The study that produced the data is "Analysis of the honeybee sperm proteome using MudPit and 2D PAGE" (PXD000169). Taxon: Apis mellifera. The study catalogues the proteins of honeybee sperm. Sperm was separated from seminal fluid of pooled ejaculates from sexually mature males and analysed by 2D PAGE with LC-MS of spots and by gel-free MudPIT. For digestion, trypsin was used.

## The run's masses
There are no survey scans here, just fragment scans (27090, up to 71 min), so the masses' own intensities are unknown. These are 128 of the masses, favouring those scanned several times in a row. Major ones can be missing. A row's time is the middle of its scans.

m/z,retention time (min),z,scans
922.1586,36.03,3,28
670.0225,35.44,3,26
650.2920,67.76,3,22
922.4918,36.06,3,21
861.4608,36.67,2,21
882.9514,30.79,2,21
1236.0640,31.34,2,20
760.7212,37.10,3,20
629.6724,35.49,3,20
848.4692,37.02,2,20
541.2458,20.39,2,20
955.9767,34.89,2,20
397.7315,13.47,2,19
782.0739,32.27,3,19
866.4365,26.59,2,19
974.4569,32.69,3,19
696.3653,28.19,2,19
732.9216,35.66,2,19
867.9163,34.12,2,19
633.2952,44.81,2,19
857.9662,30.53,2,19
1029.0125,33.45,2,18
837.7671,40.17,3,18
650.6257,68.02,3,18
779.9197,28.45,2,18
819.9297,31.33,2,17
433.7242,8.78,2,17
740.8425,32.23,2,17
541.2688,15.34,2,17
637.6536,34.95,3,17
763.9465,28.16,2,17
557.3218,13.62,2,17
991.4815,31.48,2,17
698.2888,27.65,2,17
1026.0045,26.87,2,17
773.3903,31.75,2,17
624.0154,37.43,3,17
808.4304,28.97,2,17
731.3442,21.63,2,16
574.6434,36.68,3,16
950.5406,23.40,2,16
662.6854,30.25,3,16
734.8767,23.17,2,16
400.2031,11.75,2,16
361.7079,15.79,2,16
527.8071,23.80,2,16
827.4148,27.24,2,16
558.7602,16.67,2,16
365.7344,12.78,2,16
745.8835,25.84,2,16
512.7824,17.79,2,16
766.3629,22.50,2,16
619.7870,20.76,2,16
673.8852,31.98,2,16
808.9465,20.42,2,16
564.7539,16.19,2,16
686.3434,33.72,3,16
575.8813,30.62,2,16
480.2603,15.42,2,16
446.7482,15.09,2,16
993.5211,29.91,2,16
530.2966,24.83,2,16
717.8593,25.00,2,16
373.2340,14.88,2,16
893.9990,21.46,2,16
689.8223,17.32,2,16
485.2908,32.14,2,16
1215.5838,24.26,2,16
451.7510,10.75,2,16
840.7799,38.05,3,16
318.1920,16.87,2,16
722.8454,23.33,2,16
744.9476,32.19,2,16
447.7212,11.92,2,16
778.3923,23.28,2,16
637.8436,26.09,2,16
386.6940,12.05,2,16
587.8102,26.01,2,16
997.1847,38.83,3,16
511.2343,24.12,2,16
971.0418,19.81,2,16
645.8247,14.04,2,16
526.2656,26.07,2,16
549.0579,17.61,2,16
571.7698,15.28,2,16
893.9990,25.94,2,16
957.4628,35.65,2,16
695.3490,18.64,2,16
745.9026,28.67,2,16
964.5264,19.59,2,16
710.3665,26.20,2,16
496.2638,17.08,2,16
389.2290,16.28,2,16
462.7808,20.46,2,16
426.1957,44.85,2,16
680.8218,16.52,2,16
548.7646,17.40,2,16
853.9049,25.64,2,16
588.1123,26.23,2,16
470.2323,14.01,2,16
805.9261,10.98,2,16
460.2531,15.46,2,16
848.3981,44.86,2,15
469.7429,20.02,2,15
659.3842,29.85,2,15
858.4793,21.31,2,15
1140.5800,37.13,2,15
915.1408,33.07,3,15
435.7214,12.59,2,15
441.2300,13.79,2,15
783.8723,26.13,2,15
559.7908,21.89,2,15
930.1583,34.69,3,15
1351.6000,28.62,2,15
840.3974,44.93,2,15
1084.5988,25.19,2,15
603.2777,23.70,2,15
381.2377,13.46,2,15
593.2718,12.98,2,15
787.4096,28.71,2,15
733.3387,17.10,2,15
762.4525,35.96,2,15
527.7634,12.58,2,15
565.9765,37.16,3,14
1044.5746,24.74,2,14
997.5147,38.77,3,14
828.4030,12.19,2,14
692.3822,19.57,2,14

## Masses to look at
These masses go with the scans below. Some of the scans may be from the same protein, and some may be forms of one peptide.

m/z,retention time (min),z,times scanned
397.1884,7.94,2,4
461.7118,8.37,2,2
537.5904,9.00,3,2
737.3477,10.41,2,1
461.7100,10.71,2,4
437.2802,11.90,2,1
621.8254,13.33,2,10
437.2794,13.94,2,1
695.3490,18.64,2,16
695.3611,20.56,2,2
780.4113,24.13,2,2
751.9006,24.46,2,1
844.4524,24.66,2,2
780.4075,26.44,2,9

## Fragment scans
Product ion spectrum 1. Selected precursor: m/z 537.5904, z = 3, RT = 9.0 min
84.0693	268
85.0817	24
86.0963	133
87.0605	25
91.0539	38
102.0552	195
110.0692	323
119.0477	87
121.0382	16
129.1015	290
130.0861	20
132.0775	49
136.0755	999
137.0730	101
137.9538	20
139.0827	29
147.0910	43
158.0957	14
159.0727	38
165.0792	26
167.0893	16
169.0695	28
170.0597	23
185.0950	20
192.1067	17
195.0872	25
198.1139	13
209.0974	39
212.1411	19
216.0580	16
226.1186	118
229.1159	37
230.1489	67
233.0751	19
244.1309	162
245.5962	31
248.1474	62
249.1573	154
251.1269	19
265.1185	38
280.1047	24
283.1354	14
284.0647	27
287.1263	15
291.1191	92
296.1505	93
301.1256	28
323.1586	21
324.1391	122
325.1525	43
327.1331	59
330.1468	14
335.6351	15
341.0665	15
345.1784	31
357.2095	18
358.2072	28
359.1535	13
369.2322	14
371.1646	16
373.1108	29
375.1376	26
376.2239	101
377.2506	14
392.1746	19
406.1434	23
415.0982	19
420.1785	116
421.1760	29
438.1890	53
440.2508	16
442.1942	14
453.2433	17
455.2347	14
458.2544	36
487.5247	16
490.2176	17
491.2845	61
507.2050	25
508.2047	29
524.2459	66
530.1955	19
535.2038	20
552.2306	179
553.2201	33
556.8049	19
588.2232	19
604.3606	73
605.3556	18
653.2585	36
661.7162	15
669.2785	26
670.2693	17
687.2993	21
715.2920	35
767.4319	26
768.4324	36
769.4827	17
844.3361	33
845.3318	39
Assignment: HWNNYEYIDKTK
P(correct): 0.99
Annotation: imm. L/I at 86.10; imm. E at 102.06; imm. H at 110.07; y1-H2O at 129.10; y1-NH3 at 130.09; imm. Y at 136.08; int(ID) at 229.12; y2-H2O at 230.15; int(DK) at 244.13; a2 at 296.15; int(WN) at 301.13; b2 at 324.14; int(DKT) at 345.18; int(IDK) at 357.21; int(YID) at 392.17; b3-H2O at 420.18; b3-H2O M+1 at 421.18; b3 at 438.19; int(IDKT) at 458.25; y4 at 491.28; b4-NH3 at 535.20; b4 at 552.23; y5 at 604.36; y5 M+1 at 605.36; a5 at 687.30; b5 at 715.29; y6 at 767.43; b6 at 844.34

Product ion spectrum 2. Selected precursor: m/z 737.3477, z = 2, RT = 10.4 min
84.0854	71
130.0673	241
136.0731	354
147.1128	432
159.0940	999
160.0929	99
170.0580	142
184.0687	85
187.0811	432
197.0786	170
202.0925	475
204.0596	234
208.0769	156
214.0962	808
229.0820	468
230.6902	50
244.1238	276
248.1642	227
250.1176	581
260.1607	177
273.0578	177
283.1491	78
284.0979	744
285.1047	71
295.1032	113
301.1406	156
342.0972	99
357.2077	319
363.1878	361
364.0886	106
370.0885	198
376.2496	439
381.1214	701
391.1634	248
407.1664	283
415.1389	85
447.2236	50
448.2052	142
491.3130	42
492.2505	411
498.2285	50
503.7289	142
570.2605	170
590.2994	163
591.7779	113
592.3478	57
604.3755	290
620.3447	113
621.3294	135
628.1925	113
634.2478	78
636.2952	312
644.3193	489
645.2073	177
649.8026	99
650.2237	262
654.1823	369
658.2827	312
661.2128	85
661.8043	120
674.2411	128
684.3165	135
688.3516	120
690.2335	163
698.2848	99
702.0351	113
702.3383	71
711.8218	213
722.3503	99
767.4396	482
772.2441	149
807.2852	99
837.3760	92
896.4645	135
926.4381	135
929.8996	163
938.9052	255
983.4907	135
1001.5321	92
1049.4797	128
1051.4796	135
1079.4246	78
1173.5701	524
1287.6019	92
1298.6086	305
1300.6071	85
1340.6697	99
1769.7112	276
Assignment: WNNYEYIDKTK
P(correct): 0.90
Annotation: imm. Y at 136.07; y1 at 147.11; imm. W at 159.09; y2 at 248.16; b2-NH3 at 284.10; b2-NH3 M+1 at 285.10; b2 at 301.14; y3 at 376.25; y5 at 604.38; y10²⁺ at 644.32; b5-NH3 at 690.23; y6 at 767.44; y7 at 896.46; y9 at 1173.57; y10 at 1287.60

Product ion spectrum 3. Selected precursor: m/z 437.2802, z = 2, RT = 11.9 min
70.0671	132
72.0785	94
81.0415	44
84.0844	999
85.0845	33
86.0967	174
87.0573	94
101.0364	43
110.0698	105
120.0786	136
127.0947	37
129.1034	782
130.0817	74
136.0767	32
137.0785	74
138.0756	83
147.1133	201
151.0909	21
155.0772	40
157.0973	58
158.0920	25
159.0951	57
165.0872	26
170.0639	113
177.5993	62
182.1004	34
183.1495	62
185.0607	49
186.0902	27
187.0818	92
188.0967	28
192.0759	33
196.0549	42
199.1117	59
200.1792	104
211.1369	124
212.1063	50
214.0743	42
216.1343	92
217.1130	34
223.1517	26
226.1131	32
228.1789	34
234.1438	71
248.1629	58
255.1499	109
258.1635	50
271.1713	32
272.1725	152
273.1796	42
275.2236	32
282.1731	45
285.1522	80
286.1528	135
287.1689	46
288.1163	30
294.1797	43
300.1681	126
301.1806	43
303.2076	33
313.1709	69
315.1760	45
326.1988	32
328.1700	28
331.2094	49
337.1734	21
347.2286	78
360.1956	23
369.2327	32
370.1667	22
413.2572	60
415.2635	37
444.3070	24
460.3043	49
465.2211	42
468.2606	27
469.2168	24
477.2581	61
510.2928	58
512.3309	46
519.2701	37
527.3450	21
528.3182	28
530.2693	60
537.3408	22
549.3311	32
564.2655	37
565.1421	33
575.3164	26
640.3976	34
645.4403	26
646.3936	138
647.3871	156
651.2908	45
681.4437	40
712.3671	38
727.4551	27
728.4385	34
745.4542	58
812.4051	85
Assignment: KVWILSK
P(correct): 0.99
Annotation: imm. V at 72.08; imm. L/I at 86.10; y1-H2O at 129.10; y1-NH3 at 130.08; y1 at 147.11; a2 at 200.18; b2-NH3 at 211.14; y2-H2O at 216.13; y2-NH3 at 217.11; b2 at 228.18; y2 at 234.14; y5-NH3²⁺ at 315.18; y3 at 347.23; int(WIL) at 413.26; y4 at 460.30; b4-NH3 at 510.29; int(VWIL) at 512.33; b4 at 527.35; b5 at 640.40; y5 at 646.39; b6 at 727.46; y6-NH3 at 728.44; y6 at 745.45

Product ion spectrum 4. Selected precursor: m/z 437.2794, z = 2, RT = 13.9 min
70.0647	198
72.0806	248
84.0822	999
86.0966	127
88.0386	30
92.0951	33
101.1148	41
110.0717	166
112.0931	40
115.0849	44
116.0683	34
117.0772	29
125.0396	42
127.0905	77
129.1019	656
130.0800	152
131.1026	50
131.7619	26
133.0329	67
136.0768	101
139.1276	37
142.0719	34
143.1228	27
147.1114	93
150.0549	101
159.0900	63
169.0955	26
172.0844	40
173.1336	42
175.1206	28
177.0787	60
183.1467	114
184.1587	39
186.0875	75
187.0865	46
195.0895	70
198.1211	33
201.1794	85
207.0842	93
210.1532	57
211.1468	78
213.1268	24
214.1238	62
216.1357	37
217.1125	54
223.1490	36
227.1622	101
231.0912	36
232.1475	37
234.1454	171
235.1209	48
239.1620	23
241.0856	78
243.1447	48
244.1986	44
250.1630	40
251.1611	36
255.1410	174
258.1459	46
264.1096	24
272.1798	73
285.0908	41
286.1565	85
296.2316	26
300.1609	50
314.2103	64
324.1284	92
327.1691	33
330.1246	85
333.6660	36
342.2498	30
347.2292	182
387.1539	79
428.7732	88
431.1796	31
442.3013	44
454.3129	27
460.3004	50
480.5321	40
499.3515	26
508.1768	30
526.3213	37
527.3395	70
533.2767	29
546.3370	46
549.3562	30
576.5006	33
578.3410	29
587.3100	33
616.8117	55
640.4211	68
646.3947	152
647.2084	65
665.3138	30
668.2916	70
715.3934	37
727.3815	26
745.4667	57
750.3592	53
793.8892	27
The same precursor as scan 3, but 2 min later. Recurring here: that scan's b4, y1, y2, y3, y5 and y6.
Assignment: KVWILSK
P(correct): 0.99
Annotation: imm. V at 72.08; imm. K-NH3 at 84.08; imm. L/I at 86.10; y1-H2O at 129.10; y1 at 147.11; imm. W at 159.09; b2-NH3 at 211.15; y2-H2O at 216.14; y2 at 234.15; int(ILS) at 314.21; y3 at 347.23; parent-NH3²⁺ at 428.77; y4-H2O at 442.30; b4 at 527.34; b5 at 640.42; y5 at 646.39; y6 at 745.47

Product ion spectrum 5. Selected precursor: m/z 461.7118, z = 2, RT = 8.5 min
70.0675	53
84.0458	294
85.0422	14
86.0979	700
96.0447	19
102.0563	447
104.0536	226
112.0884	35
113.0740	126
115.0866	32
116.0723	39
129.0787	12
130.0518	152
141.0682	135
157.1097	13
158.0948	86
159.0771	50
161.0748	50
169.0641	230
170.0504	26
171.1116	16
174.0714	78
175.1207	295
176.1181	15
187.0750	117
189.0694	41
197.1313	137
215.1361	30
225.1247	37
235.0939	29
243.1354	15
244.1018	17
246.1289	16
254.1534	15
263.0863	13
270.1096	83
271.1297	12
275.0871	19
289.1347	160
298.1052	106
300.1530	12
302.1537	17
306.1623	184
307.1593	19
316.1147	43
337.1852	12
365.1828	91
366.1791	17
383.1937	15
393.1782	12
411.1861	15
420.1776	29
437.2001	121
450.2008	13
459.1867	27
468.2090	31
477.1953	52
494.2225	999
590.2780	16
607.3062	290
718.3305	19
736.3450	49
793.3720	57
Assignment: EGELGMMR
P(correct): 0.99
Annotation: imm. E-H2O at 84.05; imm. L/I at 86.10; a1 at 102.06; imm. M at 104.05; imm. R-NH3 at 112.09; y1-H2O at 157.11; y1-NH3 at 158.09; a2 at 159.08; int(GM-CO) at 161.07; b2-H2O at 169.06; int(LG) at 171.11; y1 at 175.12; b2 at 187.08; int(GM) at 189.07; int(EL-CO) at 215.14; int(EL-H2O) at 225.12; int(MM-CO) at 235.09; int(EL) at 243.14; int(MM) at 263.09; y2-NH3 at 289.13; b3-H2O at 298.11; int(GEL) at 300.15; int(LGM) at 302.15; y2 at 306.16; b3 at 316.11; b4-H2O at 411.19; y3-NH3 at 420.18; y3 at 437.20; b5-H2O at 468.21; y4-NH3 at 477.20; y4 at 494.22; y5-NH3 at 590.28; y5 at 607.31; y6-H2O at 718.33; y6 at 736.35; y7 at 793.37

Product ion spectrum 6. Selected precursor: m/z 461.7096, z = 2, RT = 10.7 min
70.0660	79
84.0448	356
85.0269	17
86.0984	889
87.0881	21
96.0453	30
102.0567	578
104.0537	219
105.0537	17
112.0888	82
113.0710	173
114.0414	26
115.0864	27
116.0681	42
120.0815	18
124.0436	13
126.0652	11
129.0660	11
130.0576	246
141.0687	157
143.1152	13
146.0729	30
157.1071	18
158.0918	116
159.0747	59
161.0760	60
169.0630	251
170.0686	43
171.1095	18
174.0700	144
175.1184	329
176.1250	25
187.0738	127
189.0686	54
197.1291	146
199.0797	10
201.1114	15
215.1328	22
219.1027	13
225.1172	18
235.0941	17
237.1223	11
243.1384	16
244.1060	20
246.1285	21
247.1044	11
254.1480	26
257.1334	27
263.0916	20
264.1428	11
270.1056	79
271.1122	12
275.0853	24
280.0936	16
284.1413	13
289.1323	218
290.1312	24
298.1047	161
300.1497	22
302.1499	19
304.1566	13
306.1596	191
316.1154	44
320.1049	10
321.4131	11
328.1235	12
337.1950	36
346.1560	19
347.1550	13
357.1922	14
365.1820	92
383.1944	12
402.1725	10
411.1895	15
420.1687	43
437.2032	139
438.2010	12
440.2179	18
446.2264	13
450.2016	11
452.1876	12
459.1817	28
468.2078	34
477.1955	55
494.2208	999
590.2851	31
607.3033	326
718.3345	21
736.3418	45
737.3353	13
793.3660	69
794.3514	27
The same precursor as scan 5, but 2 min later. The peaks in common include that scan's b3, y1, y2, y3, y4, y5, y6 and y7.
Assignment: EGELGMMR
P(correct): 0.99
Annotation: imm. E-H2O at 84.04; imm. L/I at 86.10; a1 at 102.06; imm. M at 104.05; imm. R-NH3 at 112.09; int(LG-CO) at 143.12; y1-H2O at 157.11; y1-NH3 at 158.09; a2 at 159.07; int(GM-CO) at 161.08; b2-H2O at 169.06; b2-H2O M+1 at 170.07; int(LG) at 171.11; y1 at 175.12; y1 M+1 at 176.13; b2 at 187.07; int(GM) at 189.07; int(MM-CO) at 235.09; int(EL) at 243.14; int(MM) at 263.09; y2-NH3 at 289.13; y2-NH3 M+1 at 290.13; b3-H2O at 298.10; int(LGM) at 302.15; y5²⁺ at 304.16; y2 at 306.16; b3 at 316.12; int(GMM) at 320.10; b4-H2O at 411.19; y3-NH3 at 420.17; y3 at 437.20; y3 M+1 at 438.20; b5-H2O at 468.21; y4-NH3 at 477.20; y4 at 494.22; y5-NH3 at 590.29; y5 at 607.30; y6-H2O at 718.33; y6 at 736.34; y6 M+1 at 737.34; y7 at 793.37

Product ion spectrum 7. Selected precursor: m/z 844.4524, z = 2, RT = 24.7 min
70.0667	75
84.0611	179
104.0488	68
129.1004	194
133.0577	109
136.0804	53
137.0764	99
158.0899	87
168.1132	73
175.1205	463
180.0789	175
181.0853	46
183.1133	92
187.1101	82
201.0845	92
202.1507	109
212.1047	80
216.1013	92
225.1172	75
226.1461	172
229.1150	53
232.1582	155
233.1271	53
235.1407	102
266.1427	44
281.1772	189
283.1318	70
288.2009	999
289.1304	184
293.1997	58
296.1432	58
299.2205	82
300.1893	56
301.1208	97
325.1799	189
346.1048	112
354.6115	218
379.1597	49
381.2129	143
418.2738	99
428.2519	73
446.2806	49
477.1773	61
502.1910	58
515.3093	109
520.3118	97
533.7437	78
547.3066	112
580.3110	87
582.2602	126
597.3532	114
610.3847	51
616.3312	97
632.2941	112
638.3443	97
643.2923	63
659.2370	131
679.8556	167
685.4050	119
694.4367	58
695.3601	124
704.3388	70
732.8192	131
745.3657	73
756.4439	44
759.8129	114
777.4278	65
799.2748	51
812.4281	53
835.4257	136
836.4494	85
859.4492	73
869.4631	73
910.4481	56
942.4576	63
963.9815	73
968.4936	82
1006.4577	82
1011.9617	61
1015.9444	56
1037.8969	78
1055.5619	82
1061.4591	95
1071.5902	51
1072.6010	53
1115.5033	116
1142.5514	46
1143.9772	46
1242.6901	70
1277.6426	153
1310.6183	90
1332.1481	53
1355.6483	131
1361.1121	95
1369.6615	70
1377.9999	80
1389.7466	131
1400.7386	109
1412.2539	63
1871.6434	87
Assignment: KGLFGNINLDNVDIR
P(correct): 0.80
Annotation: y1-NH3 at 158.09; b2-H2O at 168.11; y1 at 175.12; y2 at 288.20; b3 at 299.22; b4-H2O at 428.25; b4 at 446.28; y5 at 616.33; y12²⁺ at 695.36; parent-H2O²⁺ at 835.43; b10-NH3 at 1055.56; y9 at 1071.59; b10 at 1072.60; y11 at 1242.69; y12 at 1389.75; b13 at 1400.74

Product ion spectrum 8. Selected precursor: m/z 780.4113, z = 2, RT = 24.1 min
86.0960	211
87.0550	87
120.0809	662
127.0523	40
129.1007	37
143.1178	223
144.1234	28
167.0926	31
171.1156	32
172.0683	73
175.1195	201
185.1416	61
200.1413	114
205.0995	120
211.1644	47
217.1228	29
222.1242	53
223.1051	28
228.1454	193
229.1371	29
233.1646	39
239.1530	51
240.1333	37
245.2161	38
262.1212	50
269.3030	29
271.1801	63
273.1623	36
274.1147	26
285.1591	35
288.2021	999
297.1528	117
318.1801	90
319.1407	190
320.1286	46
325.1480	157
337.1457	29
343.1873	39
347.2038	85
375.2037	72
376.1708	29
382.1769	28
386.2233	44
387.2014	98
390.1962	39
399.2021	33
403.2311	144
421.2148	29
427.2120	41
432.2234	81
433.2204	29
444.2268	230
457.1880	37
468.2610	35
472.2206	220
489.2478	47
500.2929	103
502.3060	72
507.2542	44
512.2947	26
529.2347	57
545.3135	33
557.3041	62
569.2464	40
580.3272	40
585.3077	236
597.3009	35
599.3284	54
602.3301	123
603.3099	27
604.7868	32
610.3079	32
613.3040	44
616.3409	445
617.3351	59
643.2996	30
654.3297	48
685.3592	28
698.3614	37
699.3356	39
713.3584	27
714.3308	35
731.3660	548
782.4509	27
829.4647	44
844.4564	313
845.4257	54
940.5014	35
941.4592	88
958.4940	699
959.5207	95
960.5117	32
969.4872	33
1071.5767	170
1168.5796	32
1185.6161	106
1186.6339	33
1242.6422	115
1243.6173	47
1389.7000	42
Assignment: GLFGNINLDNVDIR
P(correct): 0.99
Annotation: imm. L/I at 86.10; imm. N at 87.06; imm. F at 120.08; a2 at 143.12; a2 M+1 at 144.12; b2 at 171.12; int(GN) at 172.07; y1 at 175.12; int(FG) at 205.10; y2-NH3 at 271.18; int(GNI) at 285.16; y2 at 288.20; b3 at 318.18; int(FGN) at 319.14; a4 at 347.20; b4 at 375.20; int(GNIN) at 399.20; y3 at 403.23; int(LFGN) at 432.22; int(LFGN) M+1 at 433.22; b5-NH3 at 472.22; b5 at 489.25; y4 at 502.31; b6-NH3 at 585.31; b6 at 602.33; y11-NH3²⁺ at 613.30; y5 at 616.34; y5 M+1 at 617.34; b7-H2O at 698.36; b7-NH3 at 699.34; y6-H2O at 713.36; y6-NH3 at 714.33; y6 at 731.37; b8 at 829.46; y7 at 844.46; y8-H2O at 940.50; y8-NH3 at 941.46; y8 at 958.49; y9 at 1071.58; y10-NH3 at 1168.58; y10 at 1185.62; y10 M+1 at 1186.63; y11 at 1242.64; y12 at 1389.70

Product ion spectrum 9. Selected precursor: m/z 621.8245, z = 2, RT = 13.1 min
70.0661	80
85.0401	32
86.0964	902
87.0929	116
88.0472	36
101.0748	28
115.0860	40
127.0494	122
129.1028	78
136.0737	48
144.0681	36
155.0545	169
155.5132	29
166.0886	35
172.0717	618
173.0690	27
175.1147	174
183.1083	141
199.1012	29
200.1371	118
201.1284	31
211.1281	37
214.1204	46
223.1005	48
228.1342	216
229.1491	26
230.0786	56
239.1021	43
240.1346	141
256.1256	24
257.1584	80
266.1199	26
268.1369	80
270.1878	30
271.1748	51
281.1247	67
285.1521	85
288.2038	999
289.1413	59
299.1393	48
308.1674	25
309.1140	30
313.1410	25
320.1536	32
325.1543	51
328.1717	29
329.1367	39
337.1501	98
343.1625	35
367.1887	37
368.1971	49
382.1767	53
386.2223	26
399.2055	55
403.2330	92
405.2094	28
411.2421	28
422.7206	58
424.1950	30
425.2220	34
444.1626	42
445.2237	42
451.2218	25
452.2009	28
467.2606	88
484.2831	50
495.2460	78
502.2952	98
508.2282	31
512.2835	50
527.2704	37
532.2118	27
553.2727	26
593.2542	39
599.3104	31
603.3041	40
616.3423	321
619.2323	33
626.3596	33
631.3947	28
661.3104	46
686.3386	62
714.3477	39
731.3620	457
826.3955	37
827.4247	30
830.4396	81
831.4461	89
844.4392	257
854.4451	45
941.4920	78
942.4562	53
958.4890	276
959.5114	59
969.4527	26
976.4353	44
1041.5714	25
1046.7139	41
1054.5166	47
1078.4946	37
Compared with scan 8, the neutral mass is about 317.17 Da lighter. The peaks in common include scan 8's y1, y2, y3, y4, y5, y6, y7 and y8. Moved by the same mass: scan 8's b5 to 172.07 (b2 here), b6 to 285.15 (b3 here), b8 to 512.28 (b5 here).
Assignment: GNINLDNVDIR
P(correct): 0.99
Annotation: imm. L/I at 86.10; b2 at 172.07; y1 at 175.11; int(NI-CO) at 200.14; int(NV) at 214.12; int(NI) at 228.13; int(DN) at 230.08; a3 at 257.16; b3-NH3 at 268.14; y2-H2O at 270.19; y2-NH3 at 271.17; b3 at 285.15; y2 at 288.20; int(NLD) at 343.16; b4-NH3 at 382.18; b4 at 399.21; y3 at 403.23; y7²⁺ at 422.72; int(DNVD) at 444.16; y4-H2O at 484.28; b5-NH3 at 495.25; y4 at 502.30; b5 at 512.28; y9-H2O²⁺ at 527.27; y5-NH3 at 599.31; y5 at 616.34; y6-NH3 at 714.35; y6 at 731.36; y7-NH3 at 827.42; y7 at 844.44; y8-NH3 at 941.49; y8 at 958.49; y9-NH3 at 1054.52

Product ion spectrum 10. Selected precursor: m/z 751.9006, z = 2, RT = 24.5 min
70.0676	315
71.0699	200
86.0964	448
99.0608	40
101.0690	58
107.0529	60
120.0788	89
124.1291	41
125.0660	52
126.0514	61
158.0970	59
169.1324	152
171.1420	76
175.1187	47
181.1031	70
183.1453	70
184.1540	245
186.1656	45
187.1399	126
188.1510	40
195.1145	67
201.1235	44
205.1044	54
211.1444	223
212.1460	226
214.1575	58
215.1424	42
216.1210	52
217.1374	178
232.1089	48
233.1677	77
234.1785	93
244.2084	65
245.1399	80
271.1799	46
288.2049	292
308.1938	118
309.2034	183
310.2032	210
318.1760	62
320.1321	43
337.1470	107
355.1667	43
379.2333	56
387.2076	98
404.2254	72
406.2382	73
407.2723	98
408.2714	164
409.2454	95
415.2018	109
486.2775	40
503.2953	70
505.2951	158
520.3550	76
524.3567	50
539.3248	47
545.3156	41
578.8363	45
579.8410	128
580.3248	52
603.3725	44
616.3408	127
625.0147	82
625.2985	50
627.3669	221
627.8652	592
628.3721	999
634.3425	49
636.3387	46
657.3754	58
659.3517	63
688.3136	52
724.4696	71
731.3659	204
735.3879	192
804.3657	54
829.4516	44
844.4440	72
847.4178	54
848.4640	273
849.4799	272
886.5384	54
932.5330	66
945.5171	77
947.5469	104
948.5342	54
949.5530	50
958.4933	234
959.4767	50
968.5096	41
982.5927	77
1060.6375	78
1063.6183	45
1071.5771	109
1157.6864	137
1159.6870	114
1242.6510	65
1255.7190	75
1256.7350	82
Against scan 8, this peptide measures about 57.02 Da lighter. Recurring here: that scan's y1, y2, y5, y6, y7, y8, y9 and y11. Moved by the same mass: that scan's b4 to 318.18 (b3 here), b6 to 545.32 (b5 here).
Assignment: LFGNINLDNVDIR
P(correct): 0.99
Annotation: imm. L/I at 86.10; imm. F at 120.08; y1 at 175.12; a2 at 233.17; y2-NH3 at 271.18; y2 at 288.20; b3 at 318.18; b4-NH3 at 415.20; b5 at 545.32; y5 at 616.34; b6 at 659.35; y6 at 731.37; y7 at 844.44; y8 at 958.49; y9 at 1071.58; y11 at 1242.65

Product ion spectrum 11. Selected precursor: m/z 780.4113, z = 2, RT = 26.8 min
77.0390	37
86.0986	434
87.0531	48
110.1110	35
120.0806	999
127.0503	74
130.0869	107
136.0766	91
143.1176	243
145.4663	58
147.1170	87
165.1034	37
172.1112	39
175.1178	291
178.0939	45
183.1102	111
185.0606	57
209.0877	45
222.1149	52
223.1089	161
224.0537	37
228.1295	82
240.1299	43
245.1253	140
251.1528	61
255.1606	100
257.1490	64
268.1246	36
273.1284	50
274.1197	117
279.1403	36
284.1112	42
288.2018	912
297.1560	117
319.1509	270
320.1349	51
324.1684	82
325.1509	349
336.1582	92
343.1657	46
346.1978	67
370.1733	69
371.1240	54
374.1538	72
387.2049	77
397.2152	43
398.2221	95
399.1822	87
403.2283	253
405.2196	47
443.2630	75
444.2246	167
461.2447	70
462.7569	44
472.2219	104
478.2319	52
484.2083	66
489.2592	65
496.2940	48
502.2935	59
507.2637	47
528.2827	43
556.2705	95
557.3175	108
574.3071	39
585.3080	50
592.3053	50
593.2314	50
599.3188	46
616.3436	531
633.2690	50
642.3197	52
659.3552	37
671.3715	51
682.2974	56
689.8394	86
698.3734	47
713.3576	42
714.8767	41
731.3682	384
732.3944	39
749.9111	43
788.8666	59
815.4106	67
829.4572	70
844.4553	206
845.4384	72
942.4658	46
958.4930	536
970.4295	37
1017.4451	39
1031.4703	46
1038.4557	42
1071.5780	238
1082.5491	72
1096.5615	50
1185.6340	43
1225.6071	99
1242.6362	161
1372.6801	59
Same precursor as scan 8, but 3 min later. Shared peaks include that scan's y4, y5, y6, y7, y8, y9, y10 and y11.
Assignment: GLFGNINLDNVDIR
P(correct): 0.99
Annotation: imm. L/I at 86.10; imm. N at 87.05; imm. F at 120.08; a2 at 143.12; y1 at 175.12; int(NI) at 228.13; y2 at 288.20; int(NLD) at 343.17; y3 at 403.23; a5 at 461.24; b5-NH3 at 472.22; b5 at 489.26; y4 at 502.29; b6-NH3 at 585.31; y5-NH3 at 599.32; y5 at 616.34; b7-H2O at 698.37; y6-H2O at 713.36; y6 at 731.37; b8 at 829.46; y7 at 844.46; y8 at 958.49; y9 at 1071.58; y10 at 1185.63; y11-NH3 at 1225.61; y11 at 1242.64; y12-NH3 at 1372.68

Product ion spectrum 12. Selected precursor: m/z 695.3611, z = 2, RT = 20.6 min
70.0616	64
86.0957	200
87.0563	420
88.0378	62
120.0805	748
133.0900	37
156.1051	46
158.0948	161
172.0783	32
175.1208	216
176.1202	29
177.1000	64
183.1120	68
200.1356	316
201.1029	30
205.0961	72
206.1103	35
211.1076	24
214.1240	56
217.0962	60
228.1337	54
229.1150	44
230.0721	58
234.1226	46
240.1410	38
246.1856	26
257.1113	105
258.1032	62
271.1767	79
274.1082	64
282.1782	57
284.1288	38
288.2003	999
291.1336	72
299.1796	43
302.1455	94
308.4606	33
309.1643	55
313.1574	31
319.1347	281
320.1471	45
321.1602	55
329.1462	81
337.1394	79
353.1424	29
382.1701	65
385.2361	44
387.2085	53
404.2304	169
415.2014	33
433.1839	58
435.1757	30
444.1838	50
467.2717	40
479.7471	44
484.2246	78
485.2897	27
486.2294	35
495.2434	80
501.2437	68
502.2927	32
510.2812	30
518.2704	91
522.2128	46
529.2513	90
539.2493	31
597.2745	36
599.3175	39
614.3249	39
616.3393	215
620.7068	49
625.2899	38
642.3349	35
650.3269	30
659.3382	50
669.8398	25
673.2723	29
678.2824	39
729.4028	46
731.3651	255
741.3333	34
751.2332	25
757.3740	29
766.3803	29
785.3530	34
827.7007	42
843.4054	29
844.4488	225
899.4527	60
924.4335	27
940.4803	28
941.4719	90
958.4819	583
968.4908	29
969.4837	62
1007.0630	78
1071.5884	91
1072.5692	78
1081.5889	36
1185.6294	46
Relative to scan 10, this peptide measures about 113.08 Da lighter. The peaks in common include that scan's y1, y2, y5, y6, y7, y8 and y9. Shifted by that mass: scan 10's b3 to 205.10 (b2 here).
Assignment: FGNINLDNVDIR
P(correct): 0.99
Annotation: imm. L/I at 86.10; imm. N at 87.06; imm. D at 88.04; imm. F at 120.08; y1-NH3 at 158.09; y1 at 175.12; a2 at 177.10; int(NI-CO) at 200.14; b2 at 205.10; int(NI) at 228.13; int(LD) at 229.12; int(DN) at 230.07; y2-NH3 at 271.18; y2 at 288.20; a3 at 291.13; b3 at 319.13; int(DNV) at 329.15; b4-NH3 at 415.20; y8²⁺ at 479.75; y4 at 502.29; b5-NH3 at 529.25; y5-NH3 at 599.32; y5 at 616.34; b6-NH3 at 642.33; b6 at 659.34; y6 at 731.37; b7-NH3 at 757.37; y7 at 844.45; y8-H2O at 940.48; y8-NH3 at 941.47; y8 at 958.48; b9-H2O at 969.48; y9 at 1071.59; y10 at 1185.63

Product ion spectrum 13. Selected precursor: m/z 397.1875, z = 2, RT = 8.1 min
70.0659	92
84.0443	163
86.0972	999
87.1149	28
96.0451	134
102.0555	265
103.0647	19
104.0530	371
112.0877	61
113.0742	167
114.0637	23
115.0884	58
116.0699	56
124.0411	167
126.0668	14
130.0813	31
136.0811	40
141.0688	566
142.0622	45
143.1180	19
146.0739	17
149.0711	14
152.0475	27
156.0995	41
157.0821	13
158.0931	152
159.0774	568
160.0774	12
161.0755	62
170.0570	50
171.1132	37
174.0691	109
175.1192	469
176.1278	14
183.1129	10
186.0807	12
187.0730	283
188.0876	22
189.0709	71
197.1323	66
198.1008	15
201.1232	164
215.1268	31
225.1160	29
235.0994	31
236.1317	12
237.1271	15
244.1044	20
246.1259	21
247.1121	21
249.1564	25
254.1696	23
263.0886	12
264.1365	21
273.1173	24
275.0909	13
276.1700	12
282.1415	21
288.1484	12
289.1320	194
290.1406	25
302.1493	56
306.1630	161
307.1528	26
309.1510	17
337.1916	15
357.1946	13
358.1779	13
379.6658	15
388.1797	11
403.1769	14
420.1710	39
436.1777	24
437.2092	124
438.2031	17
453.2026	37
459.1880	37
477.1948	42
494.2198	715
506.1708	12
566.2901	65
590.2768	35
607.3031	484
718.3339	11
Relative to scan 6, the neutral mass is about 129.04 Da lighter. Recurring here: that scan's y1, y2, y3, y4 and y5. Shifted by that mass: that scan's b3 to 187.07 (b2 here).
Assignment: GELGMMR
P(correct): 0.99
Annotation: imm. E-H2O at 84.04; imm. L/I at 86.10; imm. E at 102.06; imm. M at 104.05; imm. R-NH3 at 112.09; int(LG-CO) at 143.12; y1-NH3 at 158.09; a2 at 159.08; a2 M+1 at 160.08; int(GM-CO) at 161.08; int(LG) at 171.11; y1 at 175.12; b2 at 187.07; int(GM) at 189.07; int(MM) at 263.09; b3-H2O at 282.14; y2-H2O at 288.15; y2-NH3 at 289.13; y2-NH3 M+1 at 290.14; int(LGM) at 302.15; y2 at 306.16; parent-H2O²⁺ at 388.18; y3-NH3 at 420.17; y3 at 437.21; y4-NH3 at 477.19; y4 at 494.22; y5-NH3 at 590.28; y5 at 607.30; y6-H2O at 718.33

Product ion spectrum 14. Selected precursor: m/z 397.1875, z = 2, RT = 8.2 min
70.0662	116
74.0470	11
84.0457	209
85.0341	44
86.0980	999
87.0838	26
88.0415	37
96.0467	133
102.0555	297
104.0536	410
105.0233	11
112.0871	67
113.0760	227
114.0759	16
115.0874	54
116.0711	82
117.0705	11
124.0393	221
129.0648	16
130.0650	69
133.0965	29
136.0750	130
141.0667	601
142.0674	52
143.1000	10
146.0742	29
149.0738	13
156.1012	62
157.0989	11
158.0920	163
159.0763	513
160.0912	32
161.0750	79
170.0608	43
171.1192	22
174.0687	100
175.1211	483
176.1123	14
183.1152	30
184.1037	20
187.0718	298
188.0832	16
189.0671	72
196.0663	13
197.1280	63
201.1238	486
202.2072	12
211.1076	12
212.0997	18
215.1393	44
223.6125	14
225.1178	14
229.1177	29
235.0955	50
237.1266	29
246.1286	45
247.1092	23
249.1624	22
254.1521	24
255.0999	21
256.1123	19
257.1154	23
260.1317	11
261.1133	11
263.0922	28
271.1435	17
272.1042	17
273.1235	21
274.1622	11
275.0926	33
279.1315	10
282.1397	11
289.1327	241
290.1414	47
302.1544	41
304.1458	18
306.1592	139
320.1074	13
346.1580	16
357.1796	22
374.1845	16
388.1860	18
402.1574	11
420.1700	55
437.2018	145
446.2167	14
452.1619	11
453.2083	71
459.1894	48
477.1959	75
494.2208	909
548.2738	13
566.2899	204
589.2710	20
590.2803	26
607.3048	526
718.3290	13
The same precursor as scan 13 and at about the same time. Shared peaks include scan 13's b2, y1, y2, y3, y4 and y5.
Assignment: GELGMMR
P(correct): 0.99
Annotation: imm. E-H2O at 84.05; imm. L/I at 86.10; imm. E at 102.06; imm. M at 104.05; imm. R-NH3 at 112.09; y1-NH3 at 158.09; a2 at 159.08; int(GM-CO) at 161.08; y1 at 175.12; b2 at 187.07; int(GM) at 189.07; int(MM-CO) at 235.10; int(MM) at 263.09; b3-H2O at 282.14; y2-NH3 at 289.13; y2-NH3 M+1 at 290.14; int(LGM) at 302.15; y2 at 306.16; int(GMM) at 320.11; b4 at 357.18; parent-H2O²⁺ at 388.19; y3-NH3 at 420.17; y3 at 437.20; y4-NH3 at 477.20; y4 at 494.22; y5-NH3 at 590.28; y5 at 607.30; y6-H2O at 718.33

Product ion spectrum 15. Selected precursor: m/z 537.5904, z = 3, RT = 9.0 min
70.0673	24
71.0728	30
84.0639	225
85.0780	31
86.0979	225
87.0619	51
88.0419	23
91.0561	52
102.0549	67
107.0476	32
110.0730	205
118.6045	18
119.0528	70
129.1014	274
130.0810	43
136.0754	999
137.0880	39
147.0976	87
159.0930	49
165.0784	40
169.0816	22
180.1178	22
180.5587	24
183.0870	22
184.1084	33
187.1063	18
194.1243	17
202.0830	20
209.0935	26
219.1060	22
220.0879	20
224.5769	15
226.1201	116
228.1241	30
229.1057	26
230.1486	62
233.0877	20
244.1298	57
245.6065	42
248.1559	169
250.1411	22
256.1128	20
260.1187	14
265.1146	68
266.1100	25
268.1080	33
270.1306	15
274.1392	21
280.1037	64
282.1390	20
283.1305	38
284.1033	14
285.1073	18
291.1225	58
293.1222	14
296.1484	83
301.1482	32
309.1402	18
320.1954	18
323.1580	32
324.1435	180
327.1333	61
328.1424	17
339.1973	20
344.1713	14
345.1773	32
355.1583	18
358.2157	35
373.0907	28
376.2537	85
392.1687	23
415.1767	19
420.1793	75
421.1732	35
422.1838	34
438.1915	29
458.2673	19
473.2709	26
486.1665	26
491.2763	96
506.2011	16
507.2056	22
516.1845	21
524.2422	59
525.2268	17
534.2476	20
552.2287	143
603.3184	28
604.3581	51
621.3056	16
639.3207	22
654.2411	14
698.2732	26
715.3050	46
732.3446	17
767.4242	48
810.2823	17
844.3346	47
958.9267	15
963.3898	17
The same precursor as scan 1 and at about the same time. Shared peaks include that scan's b2, b3, b4, b5, b6, y4, y5 and y6.
Assignment: HWNNYEYIDKTK
P(correct): 0.99
Annotation: imm. L/I at 86.10; imm. E at 102.05; imm. H at 110.07; y1-H2O at 129.10; y1-NH3 at 130.08; imm. Y at 136.08; imm. W at 159.09; y3-NH3²⁺ at 180.12; y2-H2O at 230.15; int(DK) at 244.13; y2 at 248.16; b4-NH3²⁺ at 268.11; a2 at 296.15; b2 at 324.14; int(DKT) at 345.18; y3 at 376.25; int(WNN) at 415.18; b3-H2O at 420.18; b3 at 438.19; y4-H2O at 473.27; y4 at 491.28; b4 at 552.23; y5 at 604.36; b5-NH3 at 698.27; b5 at 715.31; y6 at 767.42; b6 at 844.33

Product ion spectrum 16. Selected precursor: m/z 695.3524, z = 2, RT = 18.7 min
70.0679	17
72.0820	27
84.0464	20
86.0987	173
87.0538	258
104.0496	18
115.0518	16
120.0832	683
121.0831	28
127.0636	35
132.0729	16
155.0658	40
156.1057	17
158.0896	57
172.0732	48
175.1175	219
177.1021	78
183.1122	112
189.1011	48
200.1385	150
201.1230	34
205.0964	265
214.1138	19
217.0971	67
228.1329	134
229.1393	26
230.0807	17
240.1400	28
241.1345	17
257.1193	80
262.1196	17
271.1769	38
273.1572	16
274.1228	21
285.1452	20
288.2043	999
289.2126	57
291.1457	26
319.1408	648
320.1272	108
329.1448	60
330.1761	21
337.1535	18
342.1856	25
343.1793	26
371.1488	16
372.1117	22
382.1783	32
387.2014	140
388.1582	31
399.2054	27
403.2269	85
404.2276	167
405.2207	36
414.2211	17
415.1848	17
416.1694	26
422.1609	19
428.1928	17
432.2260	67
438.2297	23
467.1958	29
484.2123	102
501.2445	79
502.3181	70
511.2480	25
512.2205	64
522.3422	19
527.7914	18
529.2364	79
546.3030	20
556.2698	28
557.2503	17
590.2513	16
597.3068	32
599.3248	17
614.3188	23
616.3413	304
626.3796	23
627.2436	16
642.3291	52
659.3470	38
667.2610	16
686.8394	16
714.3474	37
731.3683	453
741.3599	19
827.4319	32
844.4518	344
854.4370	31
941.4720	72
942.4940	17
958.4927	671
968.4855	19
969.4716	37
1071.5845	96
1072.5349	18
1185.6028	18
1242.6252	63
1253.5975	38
Same precursor as scan 12, but 2 min earlier. Recurring here: scan 12's y1, y2, y5, y6, y7, y8, y9 and y10.
Assignment: FGNINLDNVDIR
P(correct): 0.90
Annotation: imm. V at 72.08; imm. L/I at 86.10; imm. N at 87.05; imm. F at 120.08; y1-NH3 at 158.09; int(GN) at 172.07; y1 at 175.12; a2 at 177.10; int(NI-CO) at 200.14; b2 at 205.10; int(NI) at 228.13; int(NI) M+1 at 229.14; int(DN) at 230.08; y2-NH3 at 271.18; y2 at 288.20; y2 M+1 at 289.21; a3 at 291.15; b3 at 319.14; int(DNV) at 329.14; y3 at 403.23; a4 at 404.23; b4-H2O at 414.22; b4-NH3 at 415.18; b4 at 432.23; y9-NH3²⁺ at 527.79; b5-NH3 at 529.24; y5-NH3 at 599.32; y5 at 616.34; b6-NH3 at 642.33; b6 at 659.35; parent-NH3²⁺ at 686.84; y6-NH3 at 714.35; y6 at 731.37; y7-NH3 at 827.43; y7 at 844.45; y8-NH3 at 941.47; y8 at 958.49; b9-H2O at 969.47; y9 at 1071.58; y10 at 1185.60; y11 at 1242.63

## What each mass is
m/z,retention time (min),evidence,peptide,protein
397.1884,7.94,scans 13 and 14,GELGMMR,Multiple inositol polyphosphate phosphatase 1 (A0A7M7G9X0)
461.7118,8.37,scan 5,EGELGMMR,Multiple inositol polyphosphate phosphatase 1 (A0A7M7G9X0)
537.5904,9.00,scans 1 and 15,HWNNYEYIDKTK,Multiple inositol polyphosphate phosphatase 1 (A0A7M7G9X0)
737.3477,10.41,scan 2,WNNYEYIDKTK,Multiple inositol polyphosphate phosphatase 1 (A0A7M7G9X0)
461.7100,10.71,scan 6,EGELGMMR,Multiple inositol polyphosphate phosphatase 1 (A0A7M7G9X0)
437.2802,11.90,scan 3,KVWILSK,Multiple inositol polyphosphate phosphatase 1 (A0A7M7G9X0)
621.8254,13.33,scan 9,GNINLDNVDIR,Multiple inositol polyphosphate phosphatase 1 (A0A7M7G9X0)
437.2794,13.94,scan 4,KVWILSK,Multiple inositol polyphosphate phosphatase 1 (A0A7M7G9X0)
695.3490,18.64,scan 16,FGNINLDNVDIR,Multiple inositol polyphosphate phosphatase 1 (A0A7M7G9X0)
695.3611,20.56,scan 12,FGNINLDNVDIR,Multiple inositol polyphosphate phosphatase 1 (A0A7M7G9X0)
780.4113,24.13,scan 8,GLFGNINLDNVDIR,Multiple inositol polyphosphate phosphatase 1 (A0A7M7G9X0)
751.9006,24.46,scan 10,LFGNINLDNVDIR,Multiple inositol polyphosphate phosphatase 1 (A0A7M7G9X0)
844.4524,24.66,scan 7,KGLFGNINLDNVDIR (uncertain),"Multiple inositol polyphosphate phosphatase 1 (A0A7M7G9X0), if the peptide is right"
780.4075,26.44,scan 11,GLFGNINLDNVDIR,Multiple inositol polyphosphate phosphatase 1 (A0A7M7G9X0)

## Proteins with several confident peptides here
- Scans 1, 2, 3, 4, 5, 6, 8, 9, 10, 11, 12, 13, 14, 15 and 16: 9 peptides of Multiple inositol polyphosphate phosphatase 1 (100578307, A0A7M7G9X0). These scans cover residues 115-140 and 185-198 of its 446 residues. Scan 7 may belong here too.